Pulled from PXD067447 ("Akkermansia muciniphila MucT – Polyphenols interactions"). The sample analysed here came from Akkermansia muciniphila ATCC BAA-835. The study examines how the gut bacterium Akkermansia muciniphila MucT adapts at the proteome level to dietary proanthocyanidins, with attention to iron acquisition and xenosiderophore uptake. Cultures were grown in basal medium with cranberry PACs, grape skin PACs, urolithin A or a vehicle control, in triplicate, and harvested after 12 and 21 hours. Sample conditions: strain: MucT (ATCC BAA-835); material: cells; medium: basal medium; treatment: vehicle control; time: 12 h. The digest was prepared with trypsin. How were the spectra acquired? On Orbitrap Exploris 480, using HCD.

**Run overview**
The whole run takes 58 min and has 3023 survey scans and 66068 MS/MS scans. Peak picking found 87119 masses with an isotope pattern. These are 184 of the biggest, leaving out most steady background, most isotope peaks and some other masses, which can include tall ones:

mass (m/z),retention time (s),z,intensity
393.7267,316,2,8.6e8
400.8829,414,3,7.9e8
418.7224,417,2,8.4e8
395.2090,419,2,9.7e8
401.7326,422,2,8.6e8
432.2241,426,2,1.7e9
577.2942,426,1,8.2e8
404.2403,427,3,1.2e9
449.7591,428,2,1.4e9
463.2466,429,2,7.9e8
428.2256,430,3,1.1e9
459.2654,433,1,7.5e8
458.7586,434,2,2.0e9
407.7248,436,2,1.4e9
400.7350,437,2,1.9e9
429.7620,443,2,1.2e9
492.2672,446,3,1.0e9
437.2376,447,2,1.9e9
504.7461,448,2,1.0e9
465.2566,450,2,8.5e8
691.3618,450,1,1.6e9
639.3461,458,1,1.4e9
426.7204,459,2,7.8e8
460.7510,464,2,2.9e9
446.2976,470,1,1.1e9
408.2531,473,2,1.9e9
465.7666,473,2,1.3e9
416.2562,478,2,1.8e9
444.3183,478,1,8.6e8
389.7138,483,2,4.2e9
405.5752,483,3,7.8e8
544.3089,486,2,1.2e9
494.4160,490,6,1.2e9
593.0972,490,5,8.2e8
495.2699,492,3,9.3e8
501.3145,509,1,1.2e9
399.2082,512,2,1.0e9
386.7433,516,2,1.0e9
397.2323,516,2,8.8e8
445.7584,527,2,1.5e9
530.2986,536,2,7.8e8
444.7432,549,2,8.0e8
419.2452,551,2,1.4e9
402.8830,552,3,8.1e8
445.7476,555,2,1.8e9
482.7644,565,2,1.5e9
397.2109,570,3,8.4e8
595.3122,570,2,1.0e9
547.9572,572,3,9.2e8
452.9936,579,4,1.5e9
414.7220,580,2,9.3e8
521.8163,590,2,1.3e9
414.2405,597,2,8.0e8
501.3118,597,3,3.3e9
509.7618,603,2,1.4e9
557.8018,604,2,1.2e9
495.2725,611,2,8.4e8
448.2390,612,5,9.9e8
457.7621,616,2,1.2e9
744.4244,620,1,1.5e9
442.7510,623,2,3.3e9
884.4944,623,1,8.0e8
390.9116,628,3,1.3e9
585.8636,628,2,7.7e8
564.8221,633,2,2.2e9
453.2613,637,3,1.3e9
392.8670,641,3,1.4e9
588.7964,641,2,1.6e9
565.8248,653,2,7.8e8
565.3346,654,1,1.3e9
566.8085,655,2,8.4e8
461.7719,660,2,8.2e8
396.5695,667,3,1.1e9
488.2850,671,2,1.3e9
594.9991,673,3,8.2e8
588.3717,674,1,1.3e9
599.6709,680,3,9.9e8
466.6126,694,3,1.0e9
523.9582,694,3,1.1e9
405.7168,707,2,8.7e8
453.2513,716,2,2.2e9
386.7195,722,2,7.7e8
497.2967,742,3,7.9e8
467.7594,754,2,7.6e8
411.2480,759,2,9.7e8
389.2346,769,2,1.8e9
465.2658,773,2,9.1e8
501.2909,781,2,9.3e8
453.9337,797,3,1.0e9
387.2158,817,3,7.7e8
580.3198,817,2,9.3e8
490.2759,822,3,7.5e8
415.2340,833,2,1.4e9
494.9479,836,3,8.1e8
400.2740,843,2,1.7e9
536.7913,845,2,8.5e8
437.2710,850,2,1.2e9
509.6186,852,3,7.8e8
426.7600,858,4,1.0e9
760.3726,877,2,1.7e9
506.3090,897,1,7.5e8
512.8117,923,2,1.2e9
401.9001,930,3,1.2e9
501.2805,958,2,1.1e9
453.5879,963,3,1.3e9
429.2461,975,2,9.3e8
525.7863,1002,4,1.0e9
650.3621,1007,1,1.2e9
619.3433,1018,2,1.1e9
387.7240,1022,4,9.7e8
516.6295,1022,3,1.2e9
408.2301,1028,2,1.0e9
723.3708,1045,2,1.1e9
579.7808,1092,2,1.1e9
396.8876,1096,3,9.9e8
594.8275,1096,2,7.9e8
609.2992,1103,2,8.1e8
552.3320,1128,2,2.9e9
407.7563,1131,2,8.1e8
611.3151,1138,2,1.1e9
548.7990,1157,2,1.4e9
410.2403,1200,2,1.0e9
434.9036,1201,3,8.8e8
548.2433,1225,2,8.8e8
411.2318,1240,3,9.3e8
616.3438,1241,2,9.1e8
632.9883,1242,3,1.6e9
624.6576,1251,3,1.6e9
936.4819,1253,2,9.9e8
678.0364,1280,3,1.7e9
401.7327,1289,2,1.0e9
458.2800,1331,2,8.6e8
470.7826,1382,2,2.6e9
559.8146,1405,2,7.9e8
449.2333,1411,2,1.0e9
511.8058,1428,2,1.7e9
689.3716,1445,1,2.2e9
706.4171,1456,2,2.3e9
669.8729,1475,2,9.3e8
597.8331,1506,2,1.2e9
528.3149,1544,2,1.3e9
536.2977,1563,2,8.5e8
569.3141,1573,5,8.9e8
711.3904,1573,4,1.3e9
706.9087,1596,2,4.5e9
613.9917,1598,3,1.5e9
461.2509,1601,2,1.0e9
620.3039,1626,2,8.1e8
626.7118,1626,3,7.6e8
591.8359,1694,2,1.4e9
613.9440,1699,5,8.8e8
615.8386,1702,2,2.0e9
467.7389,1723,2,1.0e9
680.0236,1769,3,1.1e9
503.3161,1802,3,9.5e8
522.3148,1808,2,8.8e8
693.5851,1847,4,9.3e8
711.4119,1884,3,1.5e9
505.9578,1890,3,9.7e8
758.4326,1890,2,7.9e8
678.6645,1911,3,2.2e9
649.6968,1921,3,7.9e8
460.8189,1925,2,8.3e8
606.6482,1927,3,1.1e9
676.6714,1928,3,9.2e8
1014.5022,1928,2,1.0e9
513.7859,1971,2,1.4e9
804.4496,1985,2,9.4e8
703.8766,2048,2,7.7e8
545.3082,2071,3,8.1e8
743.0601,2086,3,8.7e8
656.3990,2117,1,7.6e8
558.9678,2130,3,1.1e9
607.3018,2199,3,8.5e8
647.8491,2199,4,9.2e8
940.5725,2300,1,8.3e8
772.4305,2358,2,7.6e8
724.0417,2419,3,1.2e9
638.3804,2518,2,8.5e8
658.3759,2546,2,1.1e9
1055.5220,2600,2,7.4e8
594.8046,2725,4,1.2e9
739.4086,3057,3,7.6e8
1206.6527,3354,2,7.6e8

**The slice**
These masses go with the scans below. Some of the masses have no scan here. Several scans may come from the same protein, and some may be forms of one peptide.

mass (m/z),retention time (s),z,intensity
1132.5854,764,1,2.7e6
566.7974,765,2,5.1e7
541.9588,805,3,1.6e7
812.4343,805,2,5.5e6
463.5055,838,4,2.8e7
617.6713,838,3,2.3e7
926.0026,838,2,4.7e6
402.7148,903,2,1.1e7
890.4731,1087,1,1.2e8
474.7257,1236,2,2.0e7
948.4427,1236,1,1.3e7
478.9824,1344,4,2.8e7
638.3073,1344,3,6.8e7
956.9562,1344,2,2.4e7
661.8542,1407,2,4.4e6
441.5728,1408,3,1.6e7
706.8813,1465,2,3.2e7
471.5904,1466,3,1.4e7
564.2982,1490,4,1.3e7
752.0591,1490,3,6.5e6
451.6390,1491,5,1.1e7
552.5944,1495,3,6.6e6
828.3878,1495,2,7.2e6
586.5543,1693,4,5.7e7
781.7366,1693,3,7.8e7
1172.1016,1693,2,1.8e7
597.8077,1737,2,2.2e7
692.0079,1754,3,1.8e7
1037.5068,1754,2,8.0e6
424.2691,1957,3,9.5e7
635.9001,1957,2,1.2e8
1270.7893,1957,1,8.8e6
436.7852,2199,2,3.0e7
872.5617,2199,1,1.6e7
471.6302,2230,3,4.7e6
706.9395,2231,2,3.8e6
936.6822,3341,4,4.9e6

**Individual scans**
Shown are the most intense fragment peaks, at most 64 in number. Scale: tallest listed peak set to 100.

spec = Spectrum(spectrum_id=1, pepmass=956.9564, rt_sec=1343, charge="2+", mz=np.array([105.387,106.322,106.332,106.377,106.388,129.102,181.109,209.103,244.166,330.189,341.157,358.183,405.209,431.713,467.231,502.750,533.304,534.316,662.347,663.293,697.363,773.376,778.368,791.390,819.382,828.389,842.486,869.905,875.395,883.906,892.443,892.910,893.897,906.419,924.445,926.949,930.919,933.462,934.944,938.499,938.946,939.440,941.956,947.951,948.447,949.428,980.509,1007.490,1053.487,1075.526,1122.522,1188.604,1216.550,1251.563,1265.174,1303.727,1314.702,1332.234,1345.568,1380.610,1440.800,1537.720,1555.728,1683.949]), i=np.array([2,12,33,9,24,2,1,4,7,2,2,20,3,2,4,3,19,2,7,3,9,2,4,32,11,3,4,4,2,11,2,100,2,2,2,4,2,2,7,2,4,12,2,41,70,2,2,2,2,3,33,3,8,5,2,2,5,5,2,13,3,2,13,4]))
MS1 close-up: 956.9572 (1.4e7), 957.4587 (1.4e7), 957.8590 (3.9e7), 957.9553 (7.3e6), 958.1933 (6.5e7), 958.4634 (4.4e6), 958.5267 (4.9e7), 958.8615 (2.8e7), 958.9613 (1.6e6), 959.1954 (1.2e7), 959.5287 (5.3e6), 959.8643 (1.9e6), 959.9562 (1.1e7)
Ion assignments: y4 at 533.304, y5 +E at 662.347, y6 +E at 791.390, y7 +D at 906.419, y8 +F at 1053.487, y9 +Y at 1216.550, y12 +PLE at 1555.728, y12 2+ at 778.368, b4 at 358.183, b7 +PLE at 697.363, b9 +YF at 1007.490, b10 +D at 1122.522, b11 +E at 1251.563, b12 +E at 1380.610, b14 2+ +TR at 819.382, b15 2+ +E at 883.906, y1-H2O at 129.102, y6-H2O at 773.376, y12-H2O at 1537.720, b4-NH3 at 341.157, b15-NH3 2+ at 875.395, a4 at 330.189, prec-H2O 2+ at 947.951, prec-NH3 2+ at 948.447
Leading candidate: GSGRPLEYFDEETREK (0.99)

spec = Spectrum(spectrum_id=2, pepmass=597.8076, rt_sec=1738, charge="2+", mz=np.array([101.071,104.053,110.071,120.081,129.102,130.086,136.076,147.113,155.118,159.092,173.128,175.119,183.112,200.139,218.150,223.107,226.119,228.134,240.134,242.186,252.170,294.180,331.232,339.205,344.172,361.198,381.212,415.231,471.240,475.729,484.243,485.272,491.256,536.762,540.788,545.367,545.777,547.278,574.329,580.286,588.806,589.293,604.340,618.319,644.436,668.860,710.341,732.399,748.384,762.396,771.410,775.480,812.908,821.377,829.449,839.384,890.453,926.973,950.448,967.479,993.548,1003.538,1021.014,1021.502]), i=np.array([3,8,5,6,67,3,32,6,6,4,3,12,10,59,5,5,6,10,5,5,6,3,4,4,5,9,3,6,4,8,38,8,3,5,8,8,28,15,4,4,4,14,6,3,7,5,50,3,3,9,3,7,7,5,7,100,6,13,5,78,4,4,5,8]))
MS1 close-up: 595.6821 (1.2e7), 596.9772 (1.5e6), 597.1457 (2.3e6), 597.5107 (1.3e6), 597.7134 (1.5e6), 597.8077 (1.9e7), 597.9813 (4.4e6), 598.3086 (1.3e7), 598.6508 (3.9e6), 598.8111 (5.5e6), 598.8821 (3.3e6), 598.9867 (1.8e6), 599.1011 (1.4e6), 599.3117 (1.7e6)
Ion assignments: y1 +R at 175.119, y2 +W at 361.198, y3 +W at 547.278, y4 +Y at 710.341, y5 +E at 839.384, y6 +K at 967.479, y6 2+ at 484.243, y7 2+ +L at 540.788, b2 +NL at 228.134, b4 +KE at 485.272, y2-NH3 at 344.172, y5-H2O at 821.377, y6-NH3 at 950.448, y6-NH3 2+ at 475.729, b3-NH3 at 339.205, a2 at 200.139, prec-H2O 2+ at 588.806, prec-NH3 2+ at 589.293, internal-LK at 242.186, Y immonium at 136.076, W immonium at 159.092
Leading candidate: NLKEYWWR (0.99)
Likely interfering peptide: YSKEKYSMMVTLLAK (3+), giving y1 at 147.113, y2 at 218.150, y3 at 331.232, y5 at 545.367, y6 at 644.436, y7 at 775.480, y9 at 993.548

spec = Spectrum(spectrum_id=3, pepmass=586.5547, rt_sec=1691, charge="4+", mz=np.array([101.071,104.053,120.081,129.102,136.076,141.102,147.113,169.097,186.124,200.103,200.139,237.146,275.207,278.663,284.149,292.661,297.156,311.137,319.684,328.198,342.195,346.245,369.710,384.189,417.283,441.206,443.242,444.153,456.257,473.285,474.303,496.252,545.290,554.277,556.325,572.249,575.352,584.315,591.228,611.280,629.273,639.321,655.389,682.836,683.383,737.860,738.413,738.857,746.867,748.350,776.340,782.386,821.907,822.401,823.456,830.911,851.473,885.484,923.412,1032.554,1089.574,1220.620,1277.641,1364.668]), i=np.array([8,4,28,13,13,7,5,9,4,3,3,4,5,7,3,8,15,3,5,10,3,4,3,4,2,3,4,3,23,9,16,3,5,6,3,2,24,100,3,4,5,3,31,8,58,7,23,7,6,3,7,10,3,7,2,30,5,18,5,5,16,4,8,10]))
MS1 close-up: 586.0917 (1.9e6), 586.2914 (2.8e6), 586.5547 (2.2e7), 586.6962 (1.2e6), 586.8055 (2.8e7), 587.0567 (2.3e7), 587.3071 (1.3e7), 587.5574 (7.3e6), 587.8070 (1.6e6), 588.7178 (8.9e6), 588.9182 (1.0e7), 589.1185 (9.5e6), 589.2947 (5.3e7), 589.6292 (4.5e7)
Ion assignments: y1 +K at 147.113, y2 +K at 275.207, y3 +A at 346.245, y4 +A at 417.283, y5 +G at 474.303, y6 +T at 575.352, y7 +Y at 738.413, y7 2+ at 369.710, y8 +F at 885.484, y8 2+ at 443.242, y9 +F at 1032.554, y10 +G at 1089.574, y10 2+ at 545.290, y11 +M at 1220.620, y12 +G at 1277.641, y12 2+ at 639.321, y13 +S at 1364.668, y13 2+ at 682.836, y14 2+ +Q at 746.867, y15 2+ +A at 782.386, y16 2+ +P at 830.911, y16 3+ at 554.277, b4 at 456.257, b5 +Q at 584.315, b5 2+ at 292.661, b6 +V at 683.383, b6 2+ at 342.195, b8 +PA at 851.473, y1-H2O at 129.102, y14-H2O 2+ at 737.860, y16-H2O 2+ at 821.907, y16-NH3 2+ at 822.401, b5-NH3 2+ at 284.149, a6 at 655.389, internal-PA-CO at 141.102, internal-PA at 169.097, internal-AQ at 200.103, internal-AK at 200.139, internal-PAQ at 297.156, internal-FY at 311.137, internal-GAAK at 328.198, internal-PAQS at 384.189, internal-PAQSG at 441.206, internal-PAQSGM at 572.249, Q immonium at 101.071, M immonium at 104.053, F immonium at 120.081, Y immonium at 136.076
Leading candidate: LRADQVPAQSGMGFFYTGAAKK (0.99)

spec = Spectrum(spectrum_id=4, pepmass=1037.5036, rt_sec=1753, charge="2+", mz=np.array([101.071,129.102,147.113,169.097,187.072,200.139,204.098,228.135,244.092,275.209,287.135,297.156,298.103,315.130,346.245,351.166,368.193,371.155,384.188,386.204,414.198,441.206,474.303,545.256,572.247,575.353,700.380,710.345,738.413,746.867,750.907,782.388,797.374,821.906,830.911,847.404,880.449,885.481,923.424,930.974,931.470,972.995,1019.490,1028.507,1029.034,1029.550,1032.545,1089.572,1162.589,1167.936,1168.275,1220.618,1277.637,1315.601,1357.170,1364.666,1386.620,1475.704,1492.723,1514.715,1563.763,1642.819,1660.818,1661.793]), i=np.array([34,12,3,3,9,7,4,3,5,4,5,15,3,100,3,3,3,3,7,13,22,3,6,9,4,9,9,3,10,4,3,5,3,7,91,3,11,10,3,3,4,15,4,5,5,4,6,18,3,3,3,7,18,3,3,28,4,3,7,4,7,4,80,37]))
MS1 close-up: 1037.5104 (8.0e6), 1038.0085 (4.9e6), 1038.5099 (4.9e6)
Compared with scan 3, this peptide measures about 269.20 Da lighter. The peaks in common include scan 3's y9, y10, y11, y12, y13, y14 2+, y15 2+ and y16 2+.
Ion assignments: y1 +K at 147.113, y2 +K at 275.209, y3 +A at 346.245, y5 +GA at 474.303, y6 +T at 575.353, y7 +Y at 738.413, y8 +F at 885.481, y9 +F at 1032.545, y10 +G at 1089.572, y11 +M at 1220.618, y12 +G at 1277.637, y13 +S at 1364.666, y14 +Q at 1492.723, y14 2+ at 746.867, y15 +A at 1563.763, y15 2+ at 782.388, y16 +P at 1660.818, y16 2+ at 830.911, y17 2+ +V at 880.449, b2 +AD at 187.072, b3 +Q at 315.130, b4 +V at 414.198, b7 +PAQ at 710.345, b8 +S at 797.374, y1-H2O at 129.102, y14-NH3 at 1475.704, y16-H2O at 1642.819, y16-H2O 2+ at 821.906, b3-NH3 at 298.103, a3 at 287.135, a4 at 386.204, prec-H2O 2+ at 1028.507, internal-PA at 169.097, internal-AK at 200.139, internal-QV at 228.135, internal-DQ at 244.092, internal-PAQ at 297.156, internal-PAQS at 384.188, internal-PAQSG at 441.206, internal-PAQSGM at 572.247, Q immonium at 101.071
Leading candidate: ADQVPAQSGMGFFYTGAAKK (0.99)

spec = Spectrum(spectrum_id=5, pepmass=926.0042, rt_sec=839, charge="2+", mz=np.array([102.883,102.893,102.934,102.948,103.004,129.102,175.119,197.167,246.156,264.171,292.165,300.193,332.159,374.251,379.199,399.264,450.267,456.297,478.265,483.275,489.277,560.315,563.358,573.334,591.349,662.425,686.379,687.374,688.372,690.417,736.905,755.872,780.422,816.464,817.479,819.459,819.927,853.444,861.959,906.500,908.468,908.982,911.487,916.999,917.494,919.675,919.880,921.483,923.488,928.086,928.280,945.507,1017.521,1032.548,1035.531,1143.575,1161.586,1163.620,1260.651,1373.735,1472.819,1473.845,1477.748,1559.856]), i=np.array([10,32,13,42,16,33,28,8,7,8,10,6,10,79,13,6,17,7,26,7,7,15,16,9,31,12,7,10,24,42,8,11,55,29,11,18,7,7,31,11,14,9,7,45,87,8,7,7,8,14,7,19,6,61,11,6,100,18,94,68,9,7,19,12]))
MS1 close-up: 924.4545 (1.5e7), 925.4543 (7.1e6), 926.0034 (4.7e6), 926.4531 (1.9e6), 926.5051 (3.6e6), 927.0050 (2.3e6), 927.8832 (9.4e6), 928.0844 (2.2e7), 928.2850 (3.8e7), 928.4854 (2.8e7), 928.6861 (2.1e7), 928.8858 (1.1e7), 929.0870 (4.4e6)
Ion assignments: y1 +R at 175.119, y2 +A at 246.156, y3 +K at 374.251, y4 +D at 489.277, y5 +A at 560.315, y6 +Q at 688.372, y7 +K at 816.464, y8 +E at 945.507, y9 +S at 1032.548, y10 +E at 1161.586, y11 +V at 1260.651, y12 +L at 1373.735, y12 2+ at 687.374, y13 2+ +V at 736.905, y14 2+ +S at 780.422, y15 2+ +Y at 861.959, b2 +KY at 292.165, b3 +S at 379.199, b4 +V at 478.265, b5 +L at 591.349, b6 +V at 690.417, b7 +E at 819.459, b8 +S at 906.500, b9 +E at 1035.531, b10 +K at 1163.620, b13 +QAD at 1477.748, y10-H2O at 1143.575, y15-NH3 2+ at 853.444, b5-H2O at 573.334, b9-H2O at 1017.521, a2 at 264.171, a4 at 450.267, a5 at 563.358, a6 at 662.425, prec-H2O 2+ at 916.999, prec-NH3 2+ at 917.494, internal-SVL at 300.193
Leading candidate: KYSVLVESEKQADKAR (0.99)

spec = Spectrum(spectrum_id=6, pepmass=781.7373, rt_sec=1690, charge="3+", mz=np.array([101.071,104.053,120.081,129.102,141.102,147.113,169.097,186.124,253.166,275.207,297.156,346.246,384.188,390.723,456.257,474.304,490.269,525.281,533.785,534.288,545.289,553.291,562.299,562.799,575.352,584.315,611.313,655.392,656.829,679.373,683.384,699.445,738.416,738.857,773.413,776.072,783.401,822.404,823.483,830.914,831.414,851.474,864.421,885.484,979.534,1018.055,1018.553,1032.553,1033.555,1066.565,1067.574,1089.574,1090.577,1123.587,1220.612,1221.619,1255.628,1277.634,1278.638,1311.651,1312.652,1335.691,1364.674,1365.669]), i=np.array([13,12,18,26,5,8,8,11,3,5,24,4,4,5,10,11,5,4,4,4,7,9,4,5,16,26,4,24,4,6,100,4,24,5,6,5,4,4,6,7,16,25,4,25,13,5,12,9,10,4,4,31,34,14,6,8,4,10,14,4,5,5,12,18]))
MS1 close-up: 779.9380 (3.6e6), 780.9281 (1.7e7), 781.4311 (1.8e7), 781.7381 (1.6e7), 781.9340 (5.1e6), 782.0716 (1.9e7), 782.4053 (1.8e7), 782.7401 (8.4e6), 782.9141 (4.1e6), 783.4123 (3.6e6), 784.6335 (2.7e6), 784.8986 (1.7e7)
Same neutral mass as scan 3, at another charge and at about the same time. Shared peaks include scan 3's y8, y9, y10, y10 2+, y11, y12, y13 and y16 2+.
Ion assignments: y1 +K at 147.113, y2 +K at 275.207, y3 +A at 346.246, y5 +GA at 474.304, y6 +T at 575.352, y7 +Y at 738.416, y8 +F at 885.484, y9 +F at 1032.553, y10 +G at 1089.574, y10 2+ at 545.289, y11 +M at 1220.612, y12 +G at 1277.634, y13 +S at 1364.674, y16 2+ +PAQ at 830.914, b4 at 456.257, b5 +Q at 584.315, b6 +V at 683.384, b7 2+ +P at 390.723, b8 +A at 851.474, b9 +Q at 979.534, b9 2+ at 490.269, b10 +S at 1066.565, b10 2+ at 533.785, b11 +G at 1123.587, b11 2+ at 562.299, b13 +MG at 1311.651, y1-H2O at 129.102, y16-NH3 2+ at 822.404, b2-NH3 at 253.166, b11-H2O 2+ at 553.291, a6 at 655.392, a8 at 823.483, internal-PA-CO at 141.102, internal-PA at 169.097, internal-PAQ at 297.156, internal-PAQS at 384.188, Q immonium at 101.071, M immonium at 104.053, F immonium at 120.081, b10 2+ M+1 at 534.288, b11 2+ M+1 at 562.799, y9 M+1 at 1033.555, b10 M+1 at 1067.574, y10 M+1 at 1090.577, y11 M+1 at 1221.619, y12 M+1 at 1278.638, b13 M+1 at 1312.652, y13 M+1 at 1365.669
Leading candidate: LRADQVPAQSGMGFFYTGAAKK (0.99)

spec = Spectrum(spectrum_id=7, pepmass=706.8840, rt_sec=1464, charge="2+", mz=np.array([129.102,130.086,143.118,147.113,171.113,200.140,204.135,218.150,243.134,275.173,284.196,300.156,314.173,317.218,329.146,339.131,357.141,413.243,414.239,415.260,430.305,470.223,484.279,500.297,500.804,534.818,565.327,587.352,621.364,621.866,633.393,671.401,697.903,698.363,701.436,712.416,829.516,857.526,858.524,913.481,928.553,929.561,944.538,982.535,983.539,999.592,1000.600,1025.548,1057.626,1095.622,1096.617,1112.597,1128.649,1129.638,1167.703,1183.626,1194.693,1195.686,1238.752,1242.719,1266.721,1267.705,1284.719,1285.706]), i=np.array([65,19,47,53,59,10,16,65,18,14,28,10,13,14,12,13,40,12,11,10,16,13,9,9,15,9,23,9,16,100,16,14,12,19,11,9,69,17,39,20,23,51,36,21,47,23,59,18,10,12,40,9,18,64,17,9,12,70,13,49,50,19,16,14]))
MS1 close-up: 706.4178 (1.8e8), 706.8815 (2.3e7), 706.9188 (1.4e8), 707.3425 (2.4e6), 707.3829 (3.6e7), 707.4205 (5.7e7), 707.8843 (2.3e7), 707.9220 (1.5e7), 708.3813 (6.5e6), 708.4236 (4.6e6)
Ion assignments: y1 +K at 147.113, y2 +G at 204.135, y3 +A at 275.173, y6 +AQL at 587.352, y8 +YY at 913.481, y11 +AAQ at 1183.626, y1-H2O at 129.102, y1-NH3 at 130.086, prec-NH3 2+ at 698.363
Leading candidate: KTAAQYYAQLAGK (0.90)
Likely interfering peptide: AVLEAAGVRDIVAK (2+), giving b2 at 171.113, y2 at 218.150, b3 at 284.196, y3 at 317.218, b4 at 413.243, y4 at 430.305, b5 at 484.279, y6 at 701.436, y8 at 857.526, b10 at 982.535, y10 at 999.592, b11 at 1095.622, y11 at 1128.649, b12 at 1194.693

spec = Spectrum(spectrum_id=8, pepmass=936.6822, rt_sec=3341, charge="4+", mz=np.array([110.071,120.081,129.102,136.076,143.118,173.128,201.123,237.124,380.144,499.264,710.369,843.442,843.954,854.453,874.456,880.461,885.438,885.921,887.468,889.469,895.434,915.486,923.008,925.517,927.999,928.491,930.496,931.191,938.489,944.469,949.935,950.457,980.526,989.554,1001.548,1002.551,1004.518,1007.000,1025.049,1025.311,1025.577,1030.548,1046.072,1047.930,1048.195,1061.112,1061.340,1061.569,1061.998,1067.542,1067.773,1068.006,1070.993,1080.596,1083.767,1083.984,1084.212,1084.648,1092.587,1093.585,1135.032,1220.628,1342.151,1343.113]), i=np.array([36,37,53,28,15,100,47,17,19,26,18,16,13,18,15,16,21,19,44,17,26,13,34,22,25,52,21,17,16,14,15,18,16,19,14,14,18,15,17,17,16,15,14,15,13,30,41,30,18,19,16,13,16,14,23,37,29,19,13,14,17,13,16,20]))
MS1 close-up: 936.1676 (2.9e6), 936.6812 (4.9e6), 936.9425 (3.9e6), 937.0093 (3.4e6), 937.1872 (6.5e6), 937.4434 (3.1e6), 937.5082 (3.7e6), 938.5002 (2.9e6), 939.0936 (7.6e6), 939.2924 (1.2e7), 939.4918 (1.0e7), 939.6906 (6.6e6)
Ion assignments: y16 2+ at 949.935, y18 2+ +EL at 1070.993, y19 2+ +Q at 1135.032, y23 2+ at 1342.151, b3 +TYD at 380.144, y1-H2O at 129.102, y18-H2O 2+ at 1061.998, a2 at 237.124, H immonium at 110.071, F immonium at 120.081, Y immonium at 136.076
Leading candidate: TYDLEYEFPFGIQELEGIAYRTDYDLSCHQK (0.60)

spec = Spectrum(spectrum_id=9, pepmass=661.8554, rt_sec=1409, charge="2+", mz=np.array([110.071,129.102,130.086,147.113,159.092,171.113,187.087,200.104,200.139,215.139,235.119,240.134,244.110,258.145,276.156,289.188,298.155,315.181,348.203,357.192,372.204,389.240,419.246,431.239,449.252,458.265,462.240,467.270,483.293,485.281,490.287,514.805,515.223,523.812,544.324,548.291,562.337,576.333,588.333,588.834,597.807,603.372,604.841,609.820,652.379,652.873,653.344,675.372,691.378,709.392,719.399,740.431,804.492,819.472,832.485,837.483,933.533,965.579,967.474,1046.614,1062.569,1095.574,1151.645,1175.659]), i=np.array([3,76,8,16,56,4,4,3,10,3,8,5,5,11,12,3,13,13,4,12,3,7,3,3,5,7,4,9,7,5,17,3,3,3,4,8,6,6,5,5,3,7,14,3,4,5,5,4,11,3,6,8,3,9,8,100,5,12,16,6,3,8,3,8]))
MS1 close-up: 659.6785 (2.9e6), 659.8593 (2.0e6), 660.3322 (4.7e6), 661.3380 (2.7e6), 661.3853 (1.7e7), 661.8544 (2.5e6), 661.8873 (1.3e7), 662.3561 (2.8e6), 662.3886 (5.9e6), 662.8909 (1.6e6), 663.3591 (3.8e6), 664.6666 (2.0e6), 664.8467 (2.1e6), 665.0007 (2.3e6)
Against scan 2, the neutral mass is about 128.10 Da heavier. Shifted by that mass, divided by the ion's charge: that scan's y3 to 675.372 (y4 here), y5 to 967.474 (y6 here), y6 to 1095.574 (y7 here), y6 2+ to 548.291 (y7 2+ here).
Ion assignments: y1 +K at 147.113, y4 +WWR at 675.372, y6 +EY at 967.474, y7 +K at 1095.574, y7 2+ at 548.291, y1-H2O at 129.102, y1-NH3 at 130.086, a2 at 200.139, prec-NH3 2+ at 653.344, W immonium at 159.092
Leading candidate: NLKEYWWRK (0.99)
Likely interfering peptide: LGWKPHITLEK (2+), giving b2 at 171.113, y2 at 276.156, b3 at 357.192, y3 at 389.240, y4 at 490.287, y5 at 603.372, b6 at 719.399, y6 at 740.431, b7 at 832.485, y7 at 837.483, b8 at 933.533, y8 at 965.579, b9 at 1046.614, b10 at 1175.659

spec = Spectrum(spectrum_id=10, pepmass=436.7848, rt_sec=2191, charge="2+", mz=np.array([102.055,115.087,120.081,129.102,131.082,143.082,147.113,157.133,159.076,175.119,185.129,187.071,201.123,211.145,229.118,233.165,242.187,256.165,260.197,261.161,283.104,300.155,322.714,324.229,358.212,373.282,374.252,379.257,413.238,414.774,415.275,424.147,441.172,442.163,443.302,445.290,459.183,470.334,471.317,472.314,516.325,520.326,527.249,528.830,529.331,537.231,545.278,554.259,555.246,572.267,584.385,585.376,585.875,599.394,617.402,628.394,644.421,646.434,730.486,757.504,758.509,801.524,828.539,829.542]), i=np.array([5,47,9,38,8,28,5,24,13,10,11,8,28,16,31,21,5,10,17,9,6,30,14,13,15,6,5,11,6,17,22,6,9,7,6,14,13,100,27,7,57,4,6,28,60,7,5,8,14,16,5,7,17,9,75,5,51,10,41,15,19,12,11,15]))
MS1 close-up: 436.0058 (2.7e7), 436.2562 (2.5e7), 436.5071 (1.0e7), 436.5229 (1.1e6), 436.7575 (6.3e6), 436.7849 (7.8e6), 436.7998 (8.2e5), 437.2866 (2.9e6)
Ion assignments: y1 +K at 147.113, y2 +L at 260.197, y3 +L at 373.282, y4 +P at 470.334, y5 +F at 617.402, y6 +I at 730.486, y7 +A at 801.524, b2 +AA at 143.082, b3 +I at 256.165, y1-H2O at 129.102, y2-H2O at 242.187, a2 at 115.087, internal-PLL at 324.229, internal-IFP at 358.212, F immonium at 120.081
Leading candidate: AAIFPLLK (0.99)
Likely interfering peptide: TGEGNLLDLAIKAAKAR (4+), giving b2 at 159.076, y1 at 175.119, y3 at 374.252, y4 at 445.290, b5 at 459.183, y5 at 516.325, b6 at 572.267, y6 at 644.421, y7 at 757.504, y8 at 828.539

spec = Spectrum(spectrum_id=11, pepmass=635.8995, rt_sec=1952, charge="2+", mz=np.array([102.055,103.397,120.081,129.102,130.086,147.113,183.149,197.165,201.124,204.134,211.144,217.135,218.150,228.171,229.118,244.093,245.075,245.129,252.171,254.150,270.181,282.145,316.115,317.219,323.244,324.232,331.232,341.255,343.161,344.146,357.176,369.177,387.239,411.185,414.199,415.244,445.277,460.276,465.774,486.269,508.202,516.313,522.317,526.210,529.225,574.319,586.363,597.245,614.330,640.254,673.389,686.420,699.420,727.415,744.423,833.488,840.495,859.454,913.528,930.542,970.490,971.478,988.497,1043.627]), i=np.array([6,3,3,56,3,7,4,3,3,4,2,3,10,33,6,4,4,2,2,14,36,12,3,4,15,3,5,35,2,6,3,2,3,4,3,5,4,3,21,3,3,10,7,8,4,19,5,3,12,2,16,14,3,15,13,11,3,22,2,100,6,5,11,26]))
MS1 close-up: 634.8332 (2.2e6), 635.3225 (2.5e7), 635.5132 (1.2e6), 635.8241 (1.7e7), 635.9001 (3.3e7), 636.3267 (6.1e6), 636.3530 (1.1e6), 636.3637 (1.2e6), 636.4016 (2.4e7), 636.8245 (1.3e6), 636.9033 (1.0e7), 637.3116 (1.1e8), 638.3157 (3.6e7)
Ion assignments: y1 +K at 147.113, y2 +G at 204.134, y3 +I at 317.219, y4 +Q at 445.277, y5 +A at 516.313, y7 +GI at 686.420, y8 +F at 833.488, y9 +P at 930.542, y9 2+ at 465.774, y10 +L at 1043.627, y10 2+ at 522.317, y11 2+ +K at 586.363, b2 +VK at 228.171, b3 +L at 341.255, y1-H2O at 129.102, y1-NH3 at 130.086, b2-NH3 at 211.144, b3-H2O at 323.244, b3-NH3 at 324.232, internal-PF-CO at 217.135, internal-PF at 245.129, internal-PFGIA at 486.269, internal-PFGIAQ at 614.330, F immonium at 120.081
Leading candidate: VKLPFGIAQIGK (0.99)

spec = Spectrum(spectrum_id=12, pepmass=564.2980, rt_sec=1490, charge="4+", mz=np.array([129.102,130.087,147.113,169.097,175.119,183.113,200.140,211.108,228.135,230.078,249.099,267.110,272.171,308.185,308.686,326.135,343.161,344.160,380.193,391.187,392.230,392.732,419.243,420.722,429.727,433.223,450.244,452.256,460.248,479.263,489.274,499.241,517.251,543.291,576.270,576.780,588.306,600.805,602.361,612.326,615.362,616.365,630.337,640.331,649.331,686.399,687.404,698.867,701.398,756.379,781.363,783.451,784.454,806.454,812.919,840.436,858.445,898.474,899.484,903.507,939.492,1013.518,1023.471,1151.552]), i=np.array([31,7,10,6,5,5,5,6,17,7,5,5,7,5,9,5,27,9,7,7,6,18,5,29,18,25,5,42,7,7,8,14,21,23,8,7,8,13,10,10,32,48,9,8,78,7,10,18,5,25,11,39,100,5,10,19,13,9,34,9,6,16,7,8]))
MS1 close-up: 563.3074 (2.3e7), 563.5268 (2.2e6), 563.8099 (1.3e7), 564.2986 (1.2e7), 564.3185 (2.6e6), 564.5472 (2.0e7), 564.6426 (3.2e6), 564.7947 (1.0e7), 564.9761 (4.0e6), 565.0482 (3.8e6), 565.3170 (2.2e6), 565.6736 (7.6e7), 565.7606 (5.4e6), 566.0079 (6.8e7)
Ion assignments: y1 +K at 147.113, y9 2+ at 543.291, y10 2+ +D at 600.805, y11 2+ +P at 649.331, y11 3+ at 433.223, y12 2+ +V at 698.867, y14 2+ +LD at 812.919, b2 +EH at 267.110, b3 +I at 380.193, b4 +H at 517.251, b5 +I at 630.337, b7 +LD at 858.445, b7 2+ at 429.727, b8 2+ +V at 479.263, b13 2+ at 756.379, y1-H2O at 129.102, y1-NH3 at 130.087, y11-H2O 2+ at 640.331, b2-H2O at 249.099, b4-H2O at 499.241, b5-H2O at 612.326, b7-H2O at 840.436, b7-H2O 2+ at 420.722
Leading candidate: EHIHILDVPDGERAFYSKK (0.50); or EHIHLLDVPDGERAFYSKK (0.50)
The sequence fits with Ile and with Leu.
Likely interfering peptide: INDPAPVFPR (2+), giving y1 at 175.119, b2 at 228.135, y2 at 272.171, b3 at 343.161, y3 at 419.243, y5 at 615.362, y6 at 686.399, y7 at 783.451, y8 at 898.474

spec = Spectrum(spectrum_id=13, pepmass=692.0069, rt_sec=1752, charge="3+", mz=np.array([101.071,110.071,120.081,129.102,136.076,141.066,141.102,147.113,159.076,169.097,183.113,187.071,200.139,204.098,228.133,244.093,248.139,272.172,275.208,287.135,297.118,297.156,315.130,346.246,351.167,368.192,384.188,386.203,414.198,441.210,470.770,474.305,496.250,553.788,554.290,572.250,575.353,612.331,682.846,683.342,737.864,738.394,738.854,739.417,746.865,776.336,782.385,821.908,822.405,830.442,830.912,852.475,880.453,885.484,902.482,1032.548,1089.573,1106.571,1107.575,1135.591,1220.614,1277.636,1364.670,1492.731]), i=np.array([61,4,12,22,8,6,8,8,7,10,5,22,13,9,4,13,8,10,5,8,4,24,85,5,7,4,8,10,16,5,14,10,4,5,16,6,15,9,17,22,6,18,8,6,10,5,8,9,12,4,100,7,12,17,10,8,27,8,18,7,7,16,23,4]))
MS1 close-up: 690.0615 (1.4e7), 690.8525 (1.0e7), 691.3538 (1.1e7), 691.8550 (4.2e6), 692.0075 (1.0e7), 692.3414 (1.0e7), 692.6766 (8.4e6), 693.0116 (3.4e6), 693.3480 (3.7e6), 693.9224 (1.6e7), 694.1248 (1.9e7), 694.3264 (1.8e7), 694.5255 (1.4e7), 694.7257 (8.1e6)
Same neutral mass as scan 4, at another charge and at about the same time. Shared peaks include that scan's y11, y12, y13, y14, y14 2+, y15 2+, y16 2+ and y17 2+.
Ion assignments: y1 +K at 147.113, y2 +K at 275.208, y3 +A at 346.246, y5 +GA at 474.305, y6 +T at 575.353, y8 +FY at 885.484, y9 +F at 1032.548, y10 +G at 1089.573, y11 +M at 1220.614, y12 +G at 1277.636, y13 +S at 1364.670, y14 +Q at 1492.731, y14 2+ at 746.865, y15 2+ +A at 782.385, y16 2+ +P at 830.912, y17 2+ +V at 880.453, b2 +AD at 187.071, b3 +Q at 315.130, b4 +V at 414.198, y1-H2O at 129.102, y14-H2O 2+ at 737.864, y16-H2O 2+ at 821.908, y16-NH3 2+ at 822.405, b3-H2O at 297.118, a2 at 159.076, a3 at 287.135, a4 at 386.203, internal-PA-CO at 141.102, internal-PA at 169.097, internal-AK at 200.139, internal-QV at 228.133, internal-DQ at 244.093, internal-PAQ at 297.156, internal-PAQS at 384.188, internal-PAQSG at 441.210, internal-PAQSGM at 572.250, Q immonium at 101.071, F immonium at 120.081, Y immonium at 136.076
Leading candidate: ADQVPAQSGMGFFYTGAAKK (0.99)

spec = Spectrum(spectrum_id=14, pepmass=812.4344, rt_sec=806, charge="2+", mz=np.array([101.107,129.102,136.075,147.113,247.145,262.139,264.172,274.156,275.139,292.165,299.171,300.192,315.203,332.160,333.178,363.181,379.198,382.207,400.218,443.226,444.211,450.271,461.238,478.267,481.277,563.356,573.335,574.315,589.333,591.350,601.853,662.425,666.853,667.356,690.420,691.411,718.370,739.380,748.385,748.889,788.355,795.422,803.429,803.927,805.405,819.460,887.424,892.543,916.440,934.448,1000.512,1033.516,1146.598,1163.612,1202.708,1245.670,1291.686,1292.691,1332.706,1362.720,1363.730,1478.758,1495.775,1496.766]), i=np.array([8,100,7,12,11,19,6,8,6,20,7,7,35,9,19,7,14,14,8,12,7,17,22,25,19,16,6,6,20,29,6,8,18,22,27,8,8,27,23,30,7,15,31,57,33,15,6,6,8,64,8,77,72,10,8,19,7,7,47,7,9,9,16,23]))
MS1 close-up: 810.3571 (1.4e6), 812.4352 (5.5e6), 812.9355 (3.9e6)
Compared with scan 5, this peptide measures about 227.14 Da lighter. Shared peaks include scan 5's b2, b3, b4, b5, b6 and b7. Moved by the same mass: scan 5's y3 to 147.113 (y1 here), y4 to 262.139 (y2 here), y5 to 333.178 (y3 here), y6 to 461.238 (y4 here), y7 to 589.333 (y5 here).
Ion assignments: y1 +K at 147.113, y2 +D at 262.139, y3 +A at 333.178, y4 +Q at 461.238, y5 +K at 589.333, y6 +E at 718.370, y7 +S at 805.405, y8 +E at 934.448, y9 +V at 1033.516, y10 +L at 1146.598, y11 +V at 1245.670, y12 +S at 1332.706, y12 2+ at 666.853, y13 +Y at 1495.775, y13 2+ at 748.385, b2 +KY at 292.165, b3 +S at 379.198, b4 +V at 478.267, b5 +L at 591.350, b6 +V at 690.420, b7 +E at 819.460, b11 at 1291.686, b12 +A at 1362.720, b13 2+ +D at 739.380, y1-H2O at 129.102, y4-H2O at 443.226, y4-NH3 at 444.211, y8-H2O at 916.440, b2-H2O at 274.156, b2-NH3 at 275.139, b5-H2O at 573.335, a1 at 101.107, a2 at 264.172, a4 at 450.271, a5 at 563.356, a6 at 662.425, prec-H2O 2+ at 803.429, prec-NH3 2+ at 803.927, internal-SVL at 300.192, Y immonium at 136.075, y12 2+ M+1 at 667.356, y13 2+ M+1 at 748.889, b11 M+1 at 1292.691, b12 M+1 at 1363.730, y13 M+1 at 1496.766
Leading candidate: KYSVLVESEKQADK (0.99)

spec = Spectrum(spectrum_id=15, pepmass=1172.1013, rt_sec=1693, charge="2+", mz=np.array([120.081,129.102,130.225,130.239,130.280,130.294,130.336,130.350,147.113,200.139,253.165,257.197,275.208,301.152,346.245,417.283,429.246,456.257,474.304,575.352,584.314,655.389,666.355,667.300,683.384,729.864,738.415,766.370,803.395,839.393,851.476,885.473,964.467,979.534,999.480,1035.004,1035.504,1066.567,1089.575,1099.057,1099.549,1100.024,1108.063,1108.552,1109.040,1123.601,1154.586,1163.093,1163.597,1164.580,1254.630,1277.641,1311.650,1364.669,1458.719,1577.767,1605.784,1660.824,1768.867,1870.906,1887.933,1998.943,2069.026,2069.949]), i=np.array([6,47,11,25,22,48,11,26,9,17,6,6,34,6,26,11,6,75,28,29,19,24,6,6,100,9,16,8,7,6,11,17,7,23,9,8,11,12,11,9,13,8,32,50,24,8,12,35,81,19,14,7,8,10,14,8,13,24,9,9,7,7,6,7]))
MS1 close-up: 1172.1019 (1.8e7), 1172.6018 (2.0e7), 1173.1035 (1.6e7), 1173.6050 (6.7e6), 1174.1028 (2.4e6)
The same neutral mass as scan 3, in a different charge state and at about the same time. Shared peaks include that scan's y3, y4, y5, y6, y7, y10, y12 and y13.
Ion assignments: y1 +K at 147.113, y2 +K at 275.208, y3 +A at 346.245, y4 +A at 417.283, y5 +G at 474.304, y6 +T at 575.352, y7 +Y at 738.415, y10 +GFF at 1089.575, y12 +GM at 1277.641, y13 +S at 1364.669, y16 +PAQ at 1660.824, y18 +QV at 1887.933, b4 at 456.257, b5 +Q at 584.314, b6 +V at 683.384, b8 +PA at 851.476, b9 +Q at 979.534, b10 +S at 1066.567, b12 +GM at 1254.630, b13 +G at 1311.650, b14 +F at 1458.719, b14 2+ at 729.864, b15 +F at 1605.784, b15 2+ at 803.395, b16 +Y at 1768.867, b19 2+ +TGA at 999.480, b20 2+ +A at 1035.004, b21 2+ +K at 1099.057, y1-H2O at 129.102, y2-H2O at 257.197, y18-NH3 at 1870.906, b2-NH3 at 253.165, b6-NH3 at 666.355, a6 at 655.389, prec-H2O 2+ at 1163.093, prec-NH3 2+ at 1163.597, internal-AK at 200.139, internal-TGAA at 301.152, F immonium at 120.081, b20 2+ M+1 at 1035.504, b21 2+ M+1 at 1099.549
Leading candidate: LRADQVPAQSGMGFFYTGAAKK (0.99)

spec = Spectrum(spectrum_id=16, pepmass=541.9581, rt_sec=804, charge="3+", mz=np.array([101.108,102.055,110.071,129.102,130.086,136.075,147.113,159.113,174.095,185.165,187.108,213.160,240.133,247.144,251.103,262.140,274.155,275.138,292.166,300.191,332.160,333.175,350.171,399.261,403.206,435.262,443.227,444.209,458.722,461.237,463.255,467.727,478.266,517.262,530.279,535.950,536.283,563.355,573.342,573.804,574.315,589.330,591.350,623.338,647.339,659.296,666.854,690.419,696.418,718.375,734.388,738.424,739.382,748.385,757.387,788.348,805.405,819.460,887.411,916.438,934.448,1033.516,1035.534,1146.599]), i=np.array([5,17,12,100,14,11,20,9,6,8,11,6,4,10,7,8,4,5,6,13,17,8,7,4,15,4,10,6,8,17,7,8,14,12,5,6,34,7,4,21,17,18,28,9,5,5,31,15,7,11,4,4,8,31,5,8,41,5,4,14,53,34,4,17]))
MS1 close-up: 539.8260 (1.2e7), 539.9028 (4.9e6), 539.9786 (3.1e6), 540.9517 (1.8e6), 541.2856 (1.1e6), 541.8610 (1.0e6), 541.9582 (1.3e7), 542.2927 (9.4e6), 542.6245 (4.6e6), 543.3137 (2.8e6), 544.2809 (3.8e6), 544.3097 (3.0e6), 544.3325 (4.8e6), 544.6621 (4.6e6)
The same neutral mass as scan 14, in a different charge state and at about the same time. Shared peaks include that scan's y5, y6, y7, y8, y9, y10, y12 2+ and y13 2+.
Ion assignments: y1 +K at 147.113, y2 +D at 262.140, y3 +A at 333.175, y4 +Q at 461.237, y5 +K at 589.330, y6 +E at 718.375, y7 +S at 805.405, y7 2+ at 403.206, y8 +E at 934.448, y8 2+ at 467.727, y9 +V at 1033.516, y9 2+ at 517.262, y10 +L at 1146.599, y10 2+ at 573.804, y11 2+ +V at 623.338, y12 2+ +S at 666.854, y13 2+ +Y at 748.385, b2 +KY at 292.166, b4 +SV at 478.266, b5 +L at 591.350, b6 +V at 690.419, b7 +E at 819.460, b9 +SE at 1035.534, b13 2+ at 739.382, y1-H2O at 129.102, y1-NH3 at 130.086, y4-H2O at 443.227, y4-NH3 at 444.209, y8-H2O at 916.438, y8-H2O 2+ at 458.722, b2-H2O at 274.155, b2-NH3 at 275.138, b5-H2O at 573.342, a1 at 101.108, a5 at 563.355, prec-H2O 3+ at 535.950, prec-NH3 3+ at 536.283, internal-SV-CO at 159.113, internal-VL-CO at 185.165, internal-SV at 187.108, internal-VL at 213.160, internal-YS at 251.103, internal-SVL at 300.191, internal-YSV-H2O at 332.160, internal-YSV at 350.171, internal-SVLV at 399.261, internal-YSVL at 463.255, E immonium at 102.055, Y immonium at 136.075
Leading candidate: KYSVLVESEKQADK (0.99)

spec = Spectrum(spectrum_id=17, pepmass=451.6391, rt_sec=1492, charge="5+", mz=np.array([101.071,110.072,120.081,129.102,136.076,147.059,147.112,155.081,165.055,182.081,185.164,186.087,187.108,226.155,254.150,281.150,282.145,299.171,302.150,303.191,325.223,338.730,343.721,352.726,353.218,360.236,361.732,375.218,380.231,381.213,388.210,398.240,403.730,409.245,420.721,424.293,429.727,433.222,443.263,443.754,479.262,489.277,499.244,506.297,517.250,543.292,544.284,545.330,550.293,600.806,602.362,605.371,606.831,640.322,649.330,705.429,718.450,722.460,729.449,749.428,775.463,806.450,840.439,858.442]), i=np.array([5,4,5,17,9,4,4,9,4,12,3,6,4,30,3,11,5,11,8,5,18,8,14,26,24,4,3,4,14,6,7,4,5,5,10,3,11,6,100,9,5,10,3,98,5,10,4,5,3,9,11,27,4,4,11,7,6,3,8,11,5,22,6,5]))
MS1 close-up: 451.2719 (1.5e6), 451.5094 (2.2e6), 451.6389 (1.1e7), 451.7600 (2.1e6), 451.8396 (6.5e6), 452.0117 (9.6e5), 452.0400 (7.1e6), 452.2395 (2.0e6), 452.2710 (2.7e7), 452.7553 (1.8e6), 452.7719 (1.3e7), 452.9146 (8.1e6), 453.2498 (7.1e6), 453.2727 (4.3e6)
Ion assignments: y1 +K at 147.112, y9 2+ at 543.292, y10 2+ +D at 600.806, y11 2+ +P at 649.330, y11 3+ at 433.222, b4 at 517.250, b7 +ILD at 858.442, b7 2+ at 429.727, b8 2+ +V at 479.262, y1-H2O at 129.102, y4-H2O 2+ at 254.150, y11-H2O 2+ at 640.322, b4-H2O at 499.244, b7-H2O at 840.439, b7-H2O 2+ at 420.721, H immonium at 110.072, F immonium at 120.081, Y immonium at 136.076
Leading candidate: EHIHILDVPDGERAFYSKK (0.45); or EHIHLLDVPDGERAFYSKK (0.45)
The sequence fits with Ile and with Leu.
Likely interfering peptide: QGLVPKVY (2+), giving y1 at 182.081, b2 at 186.087, y2 at 281.150, b3 at 299.171, b4 at 398.240, y3 at 409.245, y4 at 506.297, y6 at 718.450, b7 at 722.460

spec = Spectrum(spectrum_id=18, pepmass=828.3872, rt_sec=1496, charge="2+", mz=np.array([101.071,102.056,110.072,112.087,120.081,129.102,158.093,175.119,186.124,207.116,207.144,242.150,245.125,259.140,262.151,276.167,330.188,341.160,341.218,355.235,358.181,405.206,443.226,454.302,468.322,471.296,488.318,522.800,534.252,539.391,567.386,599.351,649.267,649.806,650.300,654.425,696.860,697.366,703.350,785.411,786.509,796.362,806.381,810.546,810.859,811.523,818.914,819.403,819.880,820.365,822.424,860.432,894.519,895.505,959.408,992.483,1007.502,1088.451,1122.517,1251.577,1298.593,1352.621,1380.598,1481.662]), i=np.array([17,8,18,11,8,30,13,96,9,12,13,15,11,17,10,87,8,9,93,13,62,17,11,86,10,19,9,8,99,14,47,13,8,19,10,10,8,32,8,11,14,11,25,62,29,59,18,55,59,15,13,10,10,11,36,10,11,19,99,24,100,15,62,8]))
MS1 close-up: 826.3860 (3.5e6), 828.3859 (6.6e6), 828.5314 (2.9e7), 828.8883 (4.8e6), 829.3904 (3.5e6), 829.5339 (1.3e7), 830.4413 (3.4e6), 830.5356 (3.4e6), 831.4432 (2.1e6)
Compared with scan 1, the neutral mass is about 257.14 Da lighter. Recurring here: that scan's b4, b7, b9, b10, b11 and b12. Moved by the same mass: that scan's y4 to 276.167 (y2 here), y5 to 405.206 (y3 here), y6 to 534.252 (y4 here), y7 to 649.267 (y5 here), y8 to 796.362 (y6 here).
Ion assignments: y1 +R at 175.119, y2 +T at 276.167, y3 +E at 405.206, y4 +E at 534.252, y5 +D at 649.267, y6 +F at 796.362, y7 +Y at 959.408, y8 +E at 1088.451, y10 +PL at 1298.593, y10 2+ at 649.806, b4 at 358.181, b7 +PLE at 697.366, b8 +Y at 860.432, b9 +F at 1007.502, b10 +D at 1122.517, b11 +E at 1251.577, b12 +E at 1380.598, b13 +T at 1481.662, y1-NH3 at 158.093, y2-NH3 at 259.140, b4-NH3 at 341.160, a4 at 330.188, a12 at 1352.621, prec-NH3 2+ at 819.880, E immonium at 102.056, R-NH3 immonium at 112.087, F immonium at 120.081
Leading candidate: GSGRPLEYFDEETR (0.99)

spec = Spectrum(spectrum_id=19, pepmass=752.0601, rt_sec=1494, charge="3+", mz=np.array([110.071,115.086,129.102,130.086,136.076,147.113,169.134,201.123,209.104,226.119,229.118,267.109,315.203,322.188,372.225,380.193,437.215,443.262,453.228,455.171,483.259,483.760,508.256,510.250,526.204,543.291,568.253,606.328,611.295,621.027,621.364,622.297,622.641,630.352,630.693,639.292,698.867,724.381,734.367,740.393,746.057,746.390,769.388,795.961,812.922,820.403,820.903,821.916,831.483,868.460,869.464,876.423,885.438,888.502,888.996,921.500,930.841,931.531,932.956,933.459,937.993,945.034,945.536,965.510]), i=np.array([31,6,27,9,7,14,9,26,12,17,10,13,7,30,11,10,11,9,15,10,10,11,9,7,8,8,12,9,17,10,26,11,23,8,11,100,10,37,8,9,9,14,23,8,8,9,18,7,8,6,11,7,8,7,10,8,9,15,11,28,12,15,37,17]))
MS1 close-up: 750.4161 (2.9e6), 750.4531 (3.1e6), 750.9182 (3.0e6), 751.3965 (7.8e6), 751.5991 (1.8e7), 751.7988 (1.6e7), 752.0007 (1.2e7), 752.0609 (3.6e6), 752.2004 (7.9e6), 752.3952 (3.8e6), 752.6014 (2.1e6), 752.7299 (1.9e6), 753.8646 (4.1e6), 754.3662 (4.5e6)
Ion assignments: y1 +K at 147.113, y9 2+ at 543.291, y12 2+ +VPD at 698.867, y14 2+ +LD at 812.922, y15 2+ +I at 869.464, y16 2+ +H at 937.993, b2 +EH at 267.109, b3 +I at 380.193, y1-H2O at 129.102, y1-NH3 at 130.086, prec-H2O 3+ at 746.057, prec-NH3 3+ at 746.390, H immonium at 110.071, Y immonium at 136.076
Leading candidate: EHIHILDVPDGERAFYSKK (0.45); or EHIHLLDVPDGERAFYSKK (0.45)
The sequence fits with Ile and with Leu.

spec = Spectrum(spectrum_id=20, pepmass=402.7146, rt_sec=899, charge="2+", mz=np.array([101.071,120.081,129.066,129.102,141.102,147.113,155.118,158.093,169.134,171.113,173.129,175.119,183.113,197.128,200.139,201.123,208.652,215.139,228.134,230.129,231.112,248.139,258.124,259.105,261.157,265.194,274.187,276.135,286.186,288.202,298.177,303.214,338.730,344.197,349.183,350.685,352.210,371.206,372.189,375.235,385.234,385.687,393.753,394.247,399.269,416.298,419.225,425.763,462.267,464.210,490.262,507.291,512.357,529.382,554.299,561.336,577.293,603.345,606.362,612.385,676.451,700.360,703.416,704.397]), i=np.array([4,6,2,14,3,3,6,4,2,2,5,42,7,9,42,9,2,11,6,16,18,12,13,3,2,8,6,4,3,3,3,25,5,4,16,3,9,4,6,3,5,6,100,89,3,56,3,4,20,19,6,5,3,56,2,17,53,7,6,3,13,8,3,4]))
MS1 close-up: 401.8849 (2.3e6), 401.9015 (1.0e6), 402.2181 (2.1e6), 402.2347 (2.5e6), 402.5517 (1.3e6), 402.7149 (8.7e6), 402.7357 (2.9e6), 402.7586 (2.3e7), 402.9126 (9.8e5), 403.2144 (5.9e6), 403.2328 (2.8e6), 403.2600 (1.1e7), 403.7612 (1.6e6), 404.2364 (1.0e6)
Ion assignments: y1 +R at 175.119, y3 +SS at 349.183, y4 +D at 464.210, y5 +L at 577.293, b2 +NI at 228.134, y1-NH3 at 158.093, a2 at 200.139
Leading candidate: NILDSSR (0.45); or NLLDSSR (0.45)
The sequence fits with Ile and with Leu.
Likely interfering peptide: TPVFVNK (2+), giving y1 at 147.113, y2 at 261.157, b3 at 298.177, y4 at 507.291, y5 at 606.362, y6 at 703.416

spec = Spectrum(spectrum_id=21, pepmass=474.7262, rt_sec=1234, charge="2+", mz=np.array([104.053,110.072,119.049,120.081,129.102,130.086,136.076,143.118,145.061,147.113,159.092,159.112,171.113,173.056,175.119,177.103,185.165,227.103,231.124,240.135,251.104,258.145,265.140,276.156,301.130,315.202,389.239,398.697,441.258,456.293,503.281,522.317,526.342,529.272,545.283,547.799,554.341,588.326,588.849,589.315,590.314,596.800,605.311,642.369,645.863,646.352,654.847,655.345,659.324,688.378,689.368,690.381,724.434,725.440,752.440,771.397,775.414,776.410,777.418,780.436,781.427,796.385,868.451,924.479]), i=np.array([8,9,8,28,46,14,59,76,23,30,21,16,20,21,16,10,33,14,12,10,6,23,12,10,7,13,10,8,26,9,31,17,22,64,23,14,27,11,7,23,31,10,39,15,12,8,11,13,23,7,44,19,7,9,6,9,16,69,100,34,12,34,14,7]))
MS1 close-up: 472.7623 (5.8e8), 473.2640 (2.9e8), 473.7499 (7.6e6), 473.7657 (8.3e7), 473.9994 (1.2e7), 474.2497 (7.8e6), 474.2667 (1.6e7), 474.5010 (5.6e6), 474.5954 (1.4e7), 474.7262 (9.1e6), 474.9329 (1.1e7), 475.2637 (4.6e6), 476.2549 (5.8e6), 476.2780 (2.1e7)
Ion assignments: y1 +K at 147.113, y2 +E at 276.156, y3 +I at 389.239, y4 +N at 503.281, y5 +W at 689.368, b2 +DG at 173.056, y1-H2O at 129.102, y1-NH3 at 130.086, y2-H2O at 258.145, a2 at 145.061, W immonium at 159.092
Leading candidate: DGSWNIEK (0.99)
Likely interfering peptide: VRGQIPELPQER (3+), giving y1 at 175.119, b4 at 441.258, y4 at 529.272, b5 at 554.341, y6 at 771.397, b7 at 780.436, y7 at 868.451

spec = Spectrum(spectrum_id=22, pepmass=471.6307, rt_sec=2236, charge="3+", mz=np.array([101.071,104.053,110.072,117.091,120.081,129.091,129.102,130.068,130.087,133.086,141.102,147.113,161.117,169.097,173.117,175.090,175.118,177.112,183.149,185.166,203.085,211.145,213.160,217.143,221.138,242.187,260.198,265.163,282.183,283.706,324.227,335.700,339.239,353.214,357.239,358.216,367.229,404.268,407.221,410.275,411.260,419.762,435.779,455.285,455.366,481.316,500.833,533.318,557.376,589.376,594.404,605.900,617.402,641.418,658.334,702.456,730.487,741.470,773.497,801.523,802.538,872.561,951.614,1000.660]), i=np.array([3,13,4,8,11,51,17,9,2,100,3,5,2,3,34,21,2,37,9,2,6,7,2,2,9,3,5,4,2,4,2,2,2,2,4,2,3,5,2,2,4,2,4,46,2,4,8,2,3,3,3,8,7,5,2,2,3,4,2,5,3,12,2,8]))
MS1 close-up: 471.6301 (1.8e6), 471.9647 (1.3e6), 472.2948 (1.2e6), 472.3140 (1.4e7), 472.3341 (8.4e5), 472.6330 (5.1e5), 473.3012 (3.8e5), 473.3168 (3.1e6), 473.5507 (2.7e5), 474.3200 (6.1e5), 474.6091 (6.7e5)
Against scan 10, this peptide measures about 540.32 Da heavier. The peaks in common include scan 10's y1, y2, y5, y6 and y7.
Ion assignments: y1 +K at 147.113, y2 +L at 260.198, y5 +FPL at 617.402, y6 +I at 730.487, y7 +A at 801.523, y8 +A at 872.561, y9 +K at 1000.660, y9 2+ at 500.833, y10 2+ +I at 557.376, y11 2+ +P at 605.900, y11 3+ at 404.268, y12 2+ +A at 641.418, b2 +MA at 203.085, y1-H2O at 129.102, y1-NH3 at 130.087, y2-H2O at 242.187, a2 at 175.090, internal-API at 282.183, internal-PLL at 324.227, internal-PIK at 339.239, internal-IFP at 358.216, internal-APIK at 410.275, internal-PIKAA at 481.316, M immonium at 104.053, F immonium at 120.081
Leading candidate: MAPIKAAIFPLLK (0.99)

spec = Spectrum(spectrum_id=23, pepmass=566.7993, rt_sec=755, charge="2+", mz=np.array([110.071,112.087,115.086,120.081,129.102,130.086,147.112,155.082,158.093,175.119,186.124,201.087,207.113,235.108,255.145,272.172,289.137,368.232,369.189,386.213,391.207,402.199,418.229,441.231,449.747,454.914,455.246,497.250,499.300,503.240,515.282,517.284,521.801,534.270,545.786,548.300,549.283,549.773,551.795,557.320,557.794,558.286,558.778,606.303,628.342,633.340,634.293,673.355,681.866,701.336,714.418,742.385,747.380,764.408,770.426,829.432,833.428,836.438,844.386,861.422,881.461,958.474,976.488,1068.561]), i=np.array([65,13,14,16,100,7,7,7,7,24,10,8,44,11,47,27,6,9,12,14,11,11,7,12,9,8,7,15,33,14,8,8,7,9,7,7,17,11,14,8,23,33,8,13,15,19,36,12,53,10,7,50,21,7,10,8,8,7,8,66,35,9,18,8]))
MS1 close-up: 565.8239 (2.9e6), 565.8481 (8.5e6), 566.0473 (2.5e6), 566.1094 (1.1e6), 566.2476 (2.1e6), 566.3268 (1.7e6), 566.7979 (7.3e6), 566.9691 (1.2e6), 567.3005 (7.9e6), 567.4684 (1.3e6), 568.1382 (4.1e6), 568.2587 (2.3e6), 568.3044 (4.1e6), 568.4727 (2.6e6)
Ion assignments: y1 +R at 175.119, y2 +P at 272.172, y3 +N at 386.213, y4 +I at 499.300, y5 +E at 628.342, y6 +N at 742.385, y7 2+ +R at 449.747, b2 +SF at 235.108, b3 +R at 391.207, b5 +NE at 634.293, b6 +I at 747.380, b7 +N at 861.422, b8 +P at 958.474, y1-NH3 at 158.093, y2-NH3 at 255.145, y3-NH3 at 369.189, y7-NH3 at 881.461, y7-NH3 2+ at 441.231, a2 at 207.113, a5 at 606.303, a7 at 833.428, prec-H2O 2+ at 557.794, prec-NH3 2+ at 558.286, R-NH3 immonium at 112.087, F immonium at 120.081
Leading candidate: SFRNEINPR (0.99)

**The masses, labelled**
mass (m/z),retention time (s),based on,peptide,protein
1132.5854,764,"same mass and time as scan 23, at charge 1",SFRNEINPR,glycine--tRNA ligase (B2UMN6)
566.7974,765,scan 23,SFRNEINPR,glycine--tRNA ligase (B2UMN6)
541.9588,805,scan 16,KYSVLVESEKQADK,glycine--tRNA ligase (B2UMN6)
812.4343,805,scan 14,KYSVLVESEKQADK,glycine--tRNA ligase (B2UMN6)
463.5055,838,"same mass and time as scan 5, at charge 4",KYSVLVESEKQADKAR,glycine--tRNA ligase (B2UMN6)
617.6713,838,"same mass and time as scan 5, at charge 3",KYSVLVESEKQADKAR,glycine--tRNA ligase (B2UMN6)
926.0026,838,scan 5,KYSVLVESEKQADKAR,glycine--tRNA ligase (B2UMN6)
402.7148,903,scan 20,NILDSSR (I or L uncertain),glycine--tRNA ligase (B2UMN6)
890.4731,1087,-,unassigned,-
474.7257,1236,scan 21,DGSWNIEK,glycine--tRNA ligase (B2UMN6)
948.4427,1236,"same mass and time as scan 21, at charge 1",DGSWNIEK,glycine--tRNA ligase (B2UMN6)
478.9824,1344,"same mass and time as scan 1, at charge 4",GSGRPLEYFDEETREK,glycine--tRNA ligase (B2UMN6)
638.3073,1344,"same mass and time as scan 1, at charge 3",GSGRPLEYFDEETREK,glycine--tRNA ligase (B2UMN6)
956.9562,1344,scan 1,GSGRPLEYFDEETREK,glycine--tRNA ligase (B2UMN6)
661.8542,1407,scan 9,NLKEYWWRK,glycine--tRNA ligase (B2UMN6)
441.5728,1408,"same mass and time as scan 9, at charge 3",NLKEYWWRK,glycine--tRNA ligase (B2UMN6)
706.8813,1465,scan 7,KTAAQYYAQLAGK,glycine--tRNA ligase (B2UMN6)
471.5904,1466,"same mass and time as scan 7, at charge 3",KTAAQYYAQLAGK,glycine--tRNA ligase (B2UMN6)
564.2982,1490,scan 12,EHIHILDVPDGERAFYSKK (I or L uncertain),glycine--tRNA ligase (B2UMN6)
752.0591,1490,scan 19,EHIHILDVPDGERAFYSKK (I or L uncertain),glycine--tRNA ligase (B2UMN6)
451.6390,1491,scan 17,EHIHILDVPDGERAFYSKK (I or L uncertain),glycine--tRNA ligase (B2UMN6)
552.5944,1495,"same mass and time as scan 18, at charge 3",GSGRPLEYFDEETR,glycine--tRNA ligase (B2UMN6)
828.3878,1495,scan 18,GSGRPLEYFDEETR,glycine--tRNA ligase (B2UMN6)
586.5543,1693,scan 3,LRADQVPAQSGMGFFYTGAAKK,glycine--tRNA ligase (B2UMN6)
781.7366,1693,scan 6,LRADQVPAQSGMGFFYTGAAKK,glycine--tRNA ligase (B2UMN6)
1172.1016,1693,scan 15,LRADQVPAQSGMGFFYTGAAKK,glycine--tRNA ligase (B2UMN6)
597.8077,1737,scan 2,NLKEYWWR,glycine--tRNA ligase (B2UMN6)
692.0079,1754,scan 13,ADQVPAQSGMGFFYTGAAKK,glycine--tRNA ligase (B2UMN6)
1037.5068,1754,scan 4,ADQVPAQSGMGFFYTGAAKK,glycine--tRNA ligase (B2UMN6)
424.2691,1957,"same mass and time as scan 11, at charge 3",VKLPFGIAQIGK,glycine--tRNA ligase (B2UMN6)
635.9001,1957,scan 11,VKLPFGIAQIGK,glycine--tRNA ligase (B2UMN6)
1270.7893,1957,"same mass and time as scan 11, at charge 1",VKLPFGIAQIGK,glycine--tRNA ligase (B2UMN6)
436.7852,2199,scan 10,AAIFPLLK,glycine--tRNA ligase (B2UMN6)
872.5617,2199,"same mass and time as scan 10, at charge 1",AAIFPLLK,glycine--tRNA ligase (B2UMN6)
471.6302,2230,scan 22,MAPIKAAIFPLLK,glycine--tRNA ligase (B2UMN6)
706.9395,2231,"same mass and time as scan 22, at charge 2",MAPIKAAIFPLLK,glycine--tRNA ligase (B2UMN6)
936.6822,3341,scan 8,TYDLEYEFPFGIQELEGIAYRTDYDLSCHQK (uncertain),"glycine--tRNA ligase (B2UMN6), if the peptide is right"

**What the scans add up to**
- Scans 1, 2, 3, 4, 5, 6, 7, 9, 10, 11, 12, 13, 14, 15, 16, 17, 18, 19, 20, 21, 22 and 23: 16 peptides of glycine--tRNA ligase (Amuc_1774, B2UMN6). These scans cover residues 51-59, 104-162, 236-263, 309-327, 359-374 and 422-434 of its 525 residues. Scan 8 may belong here too.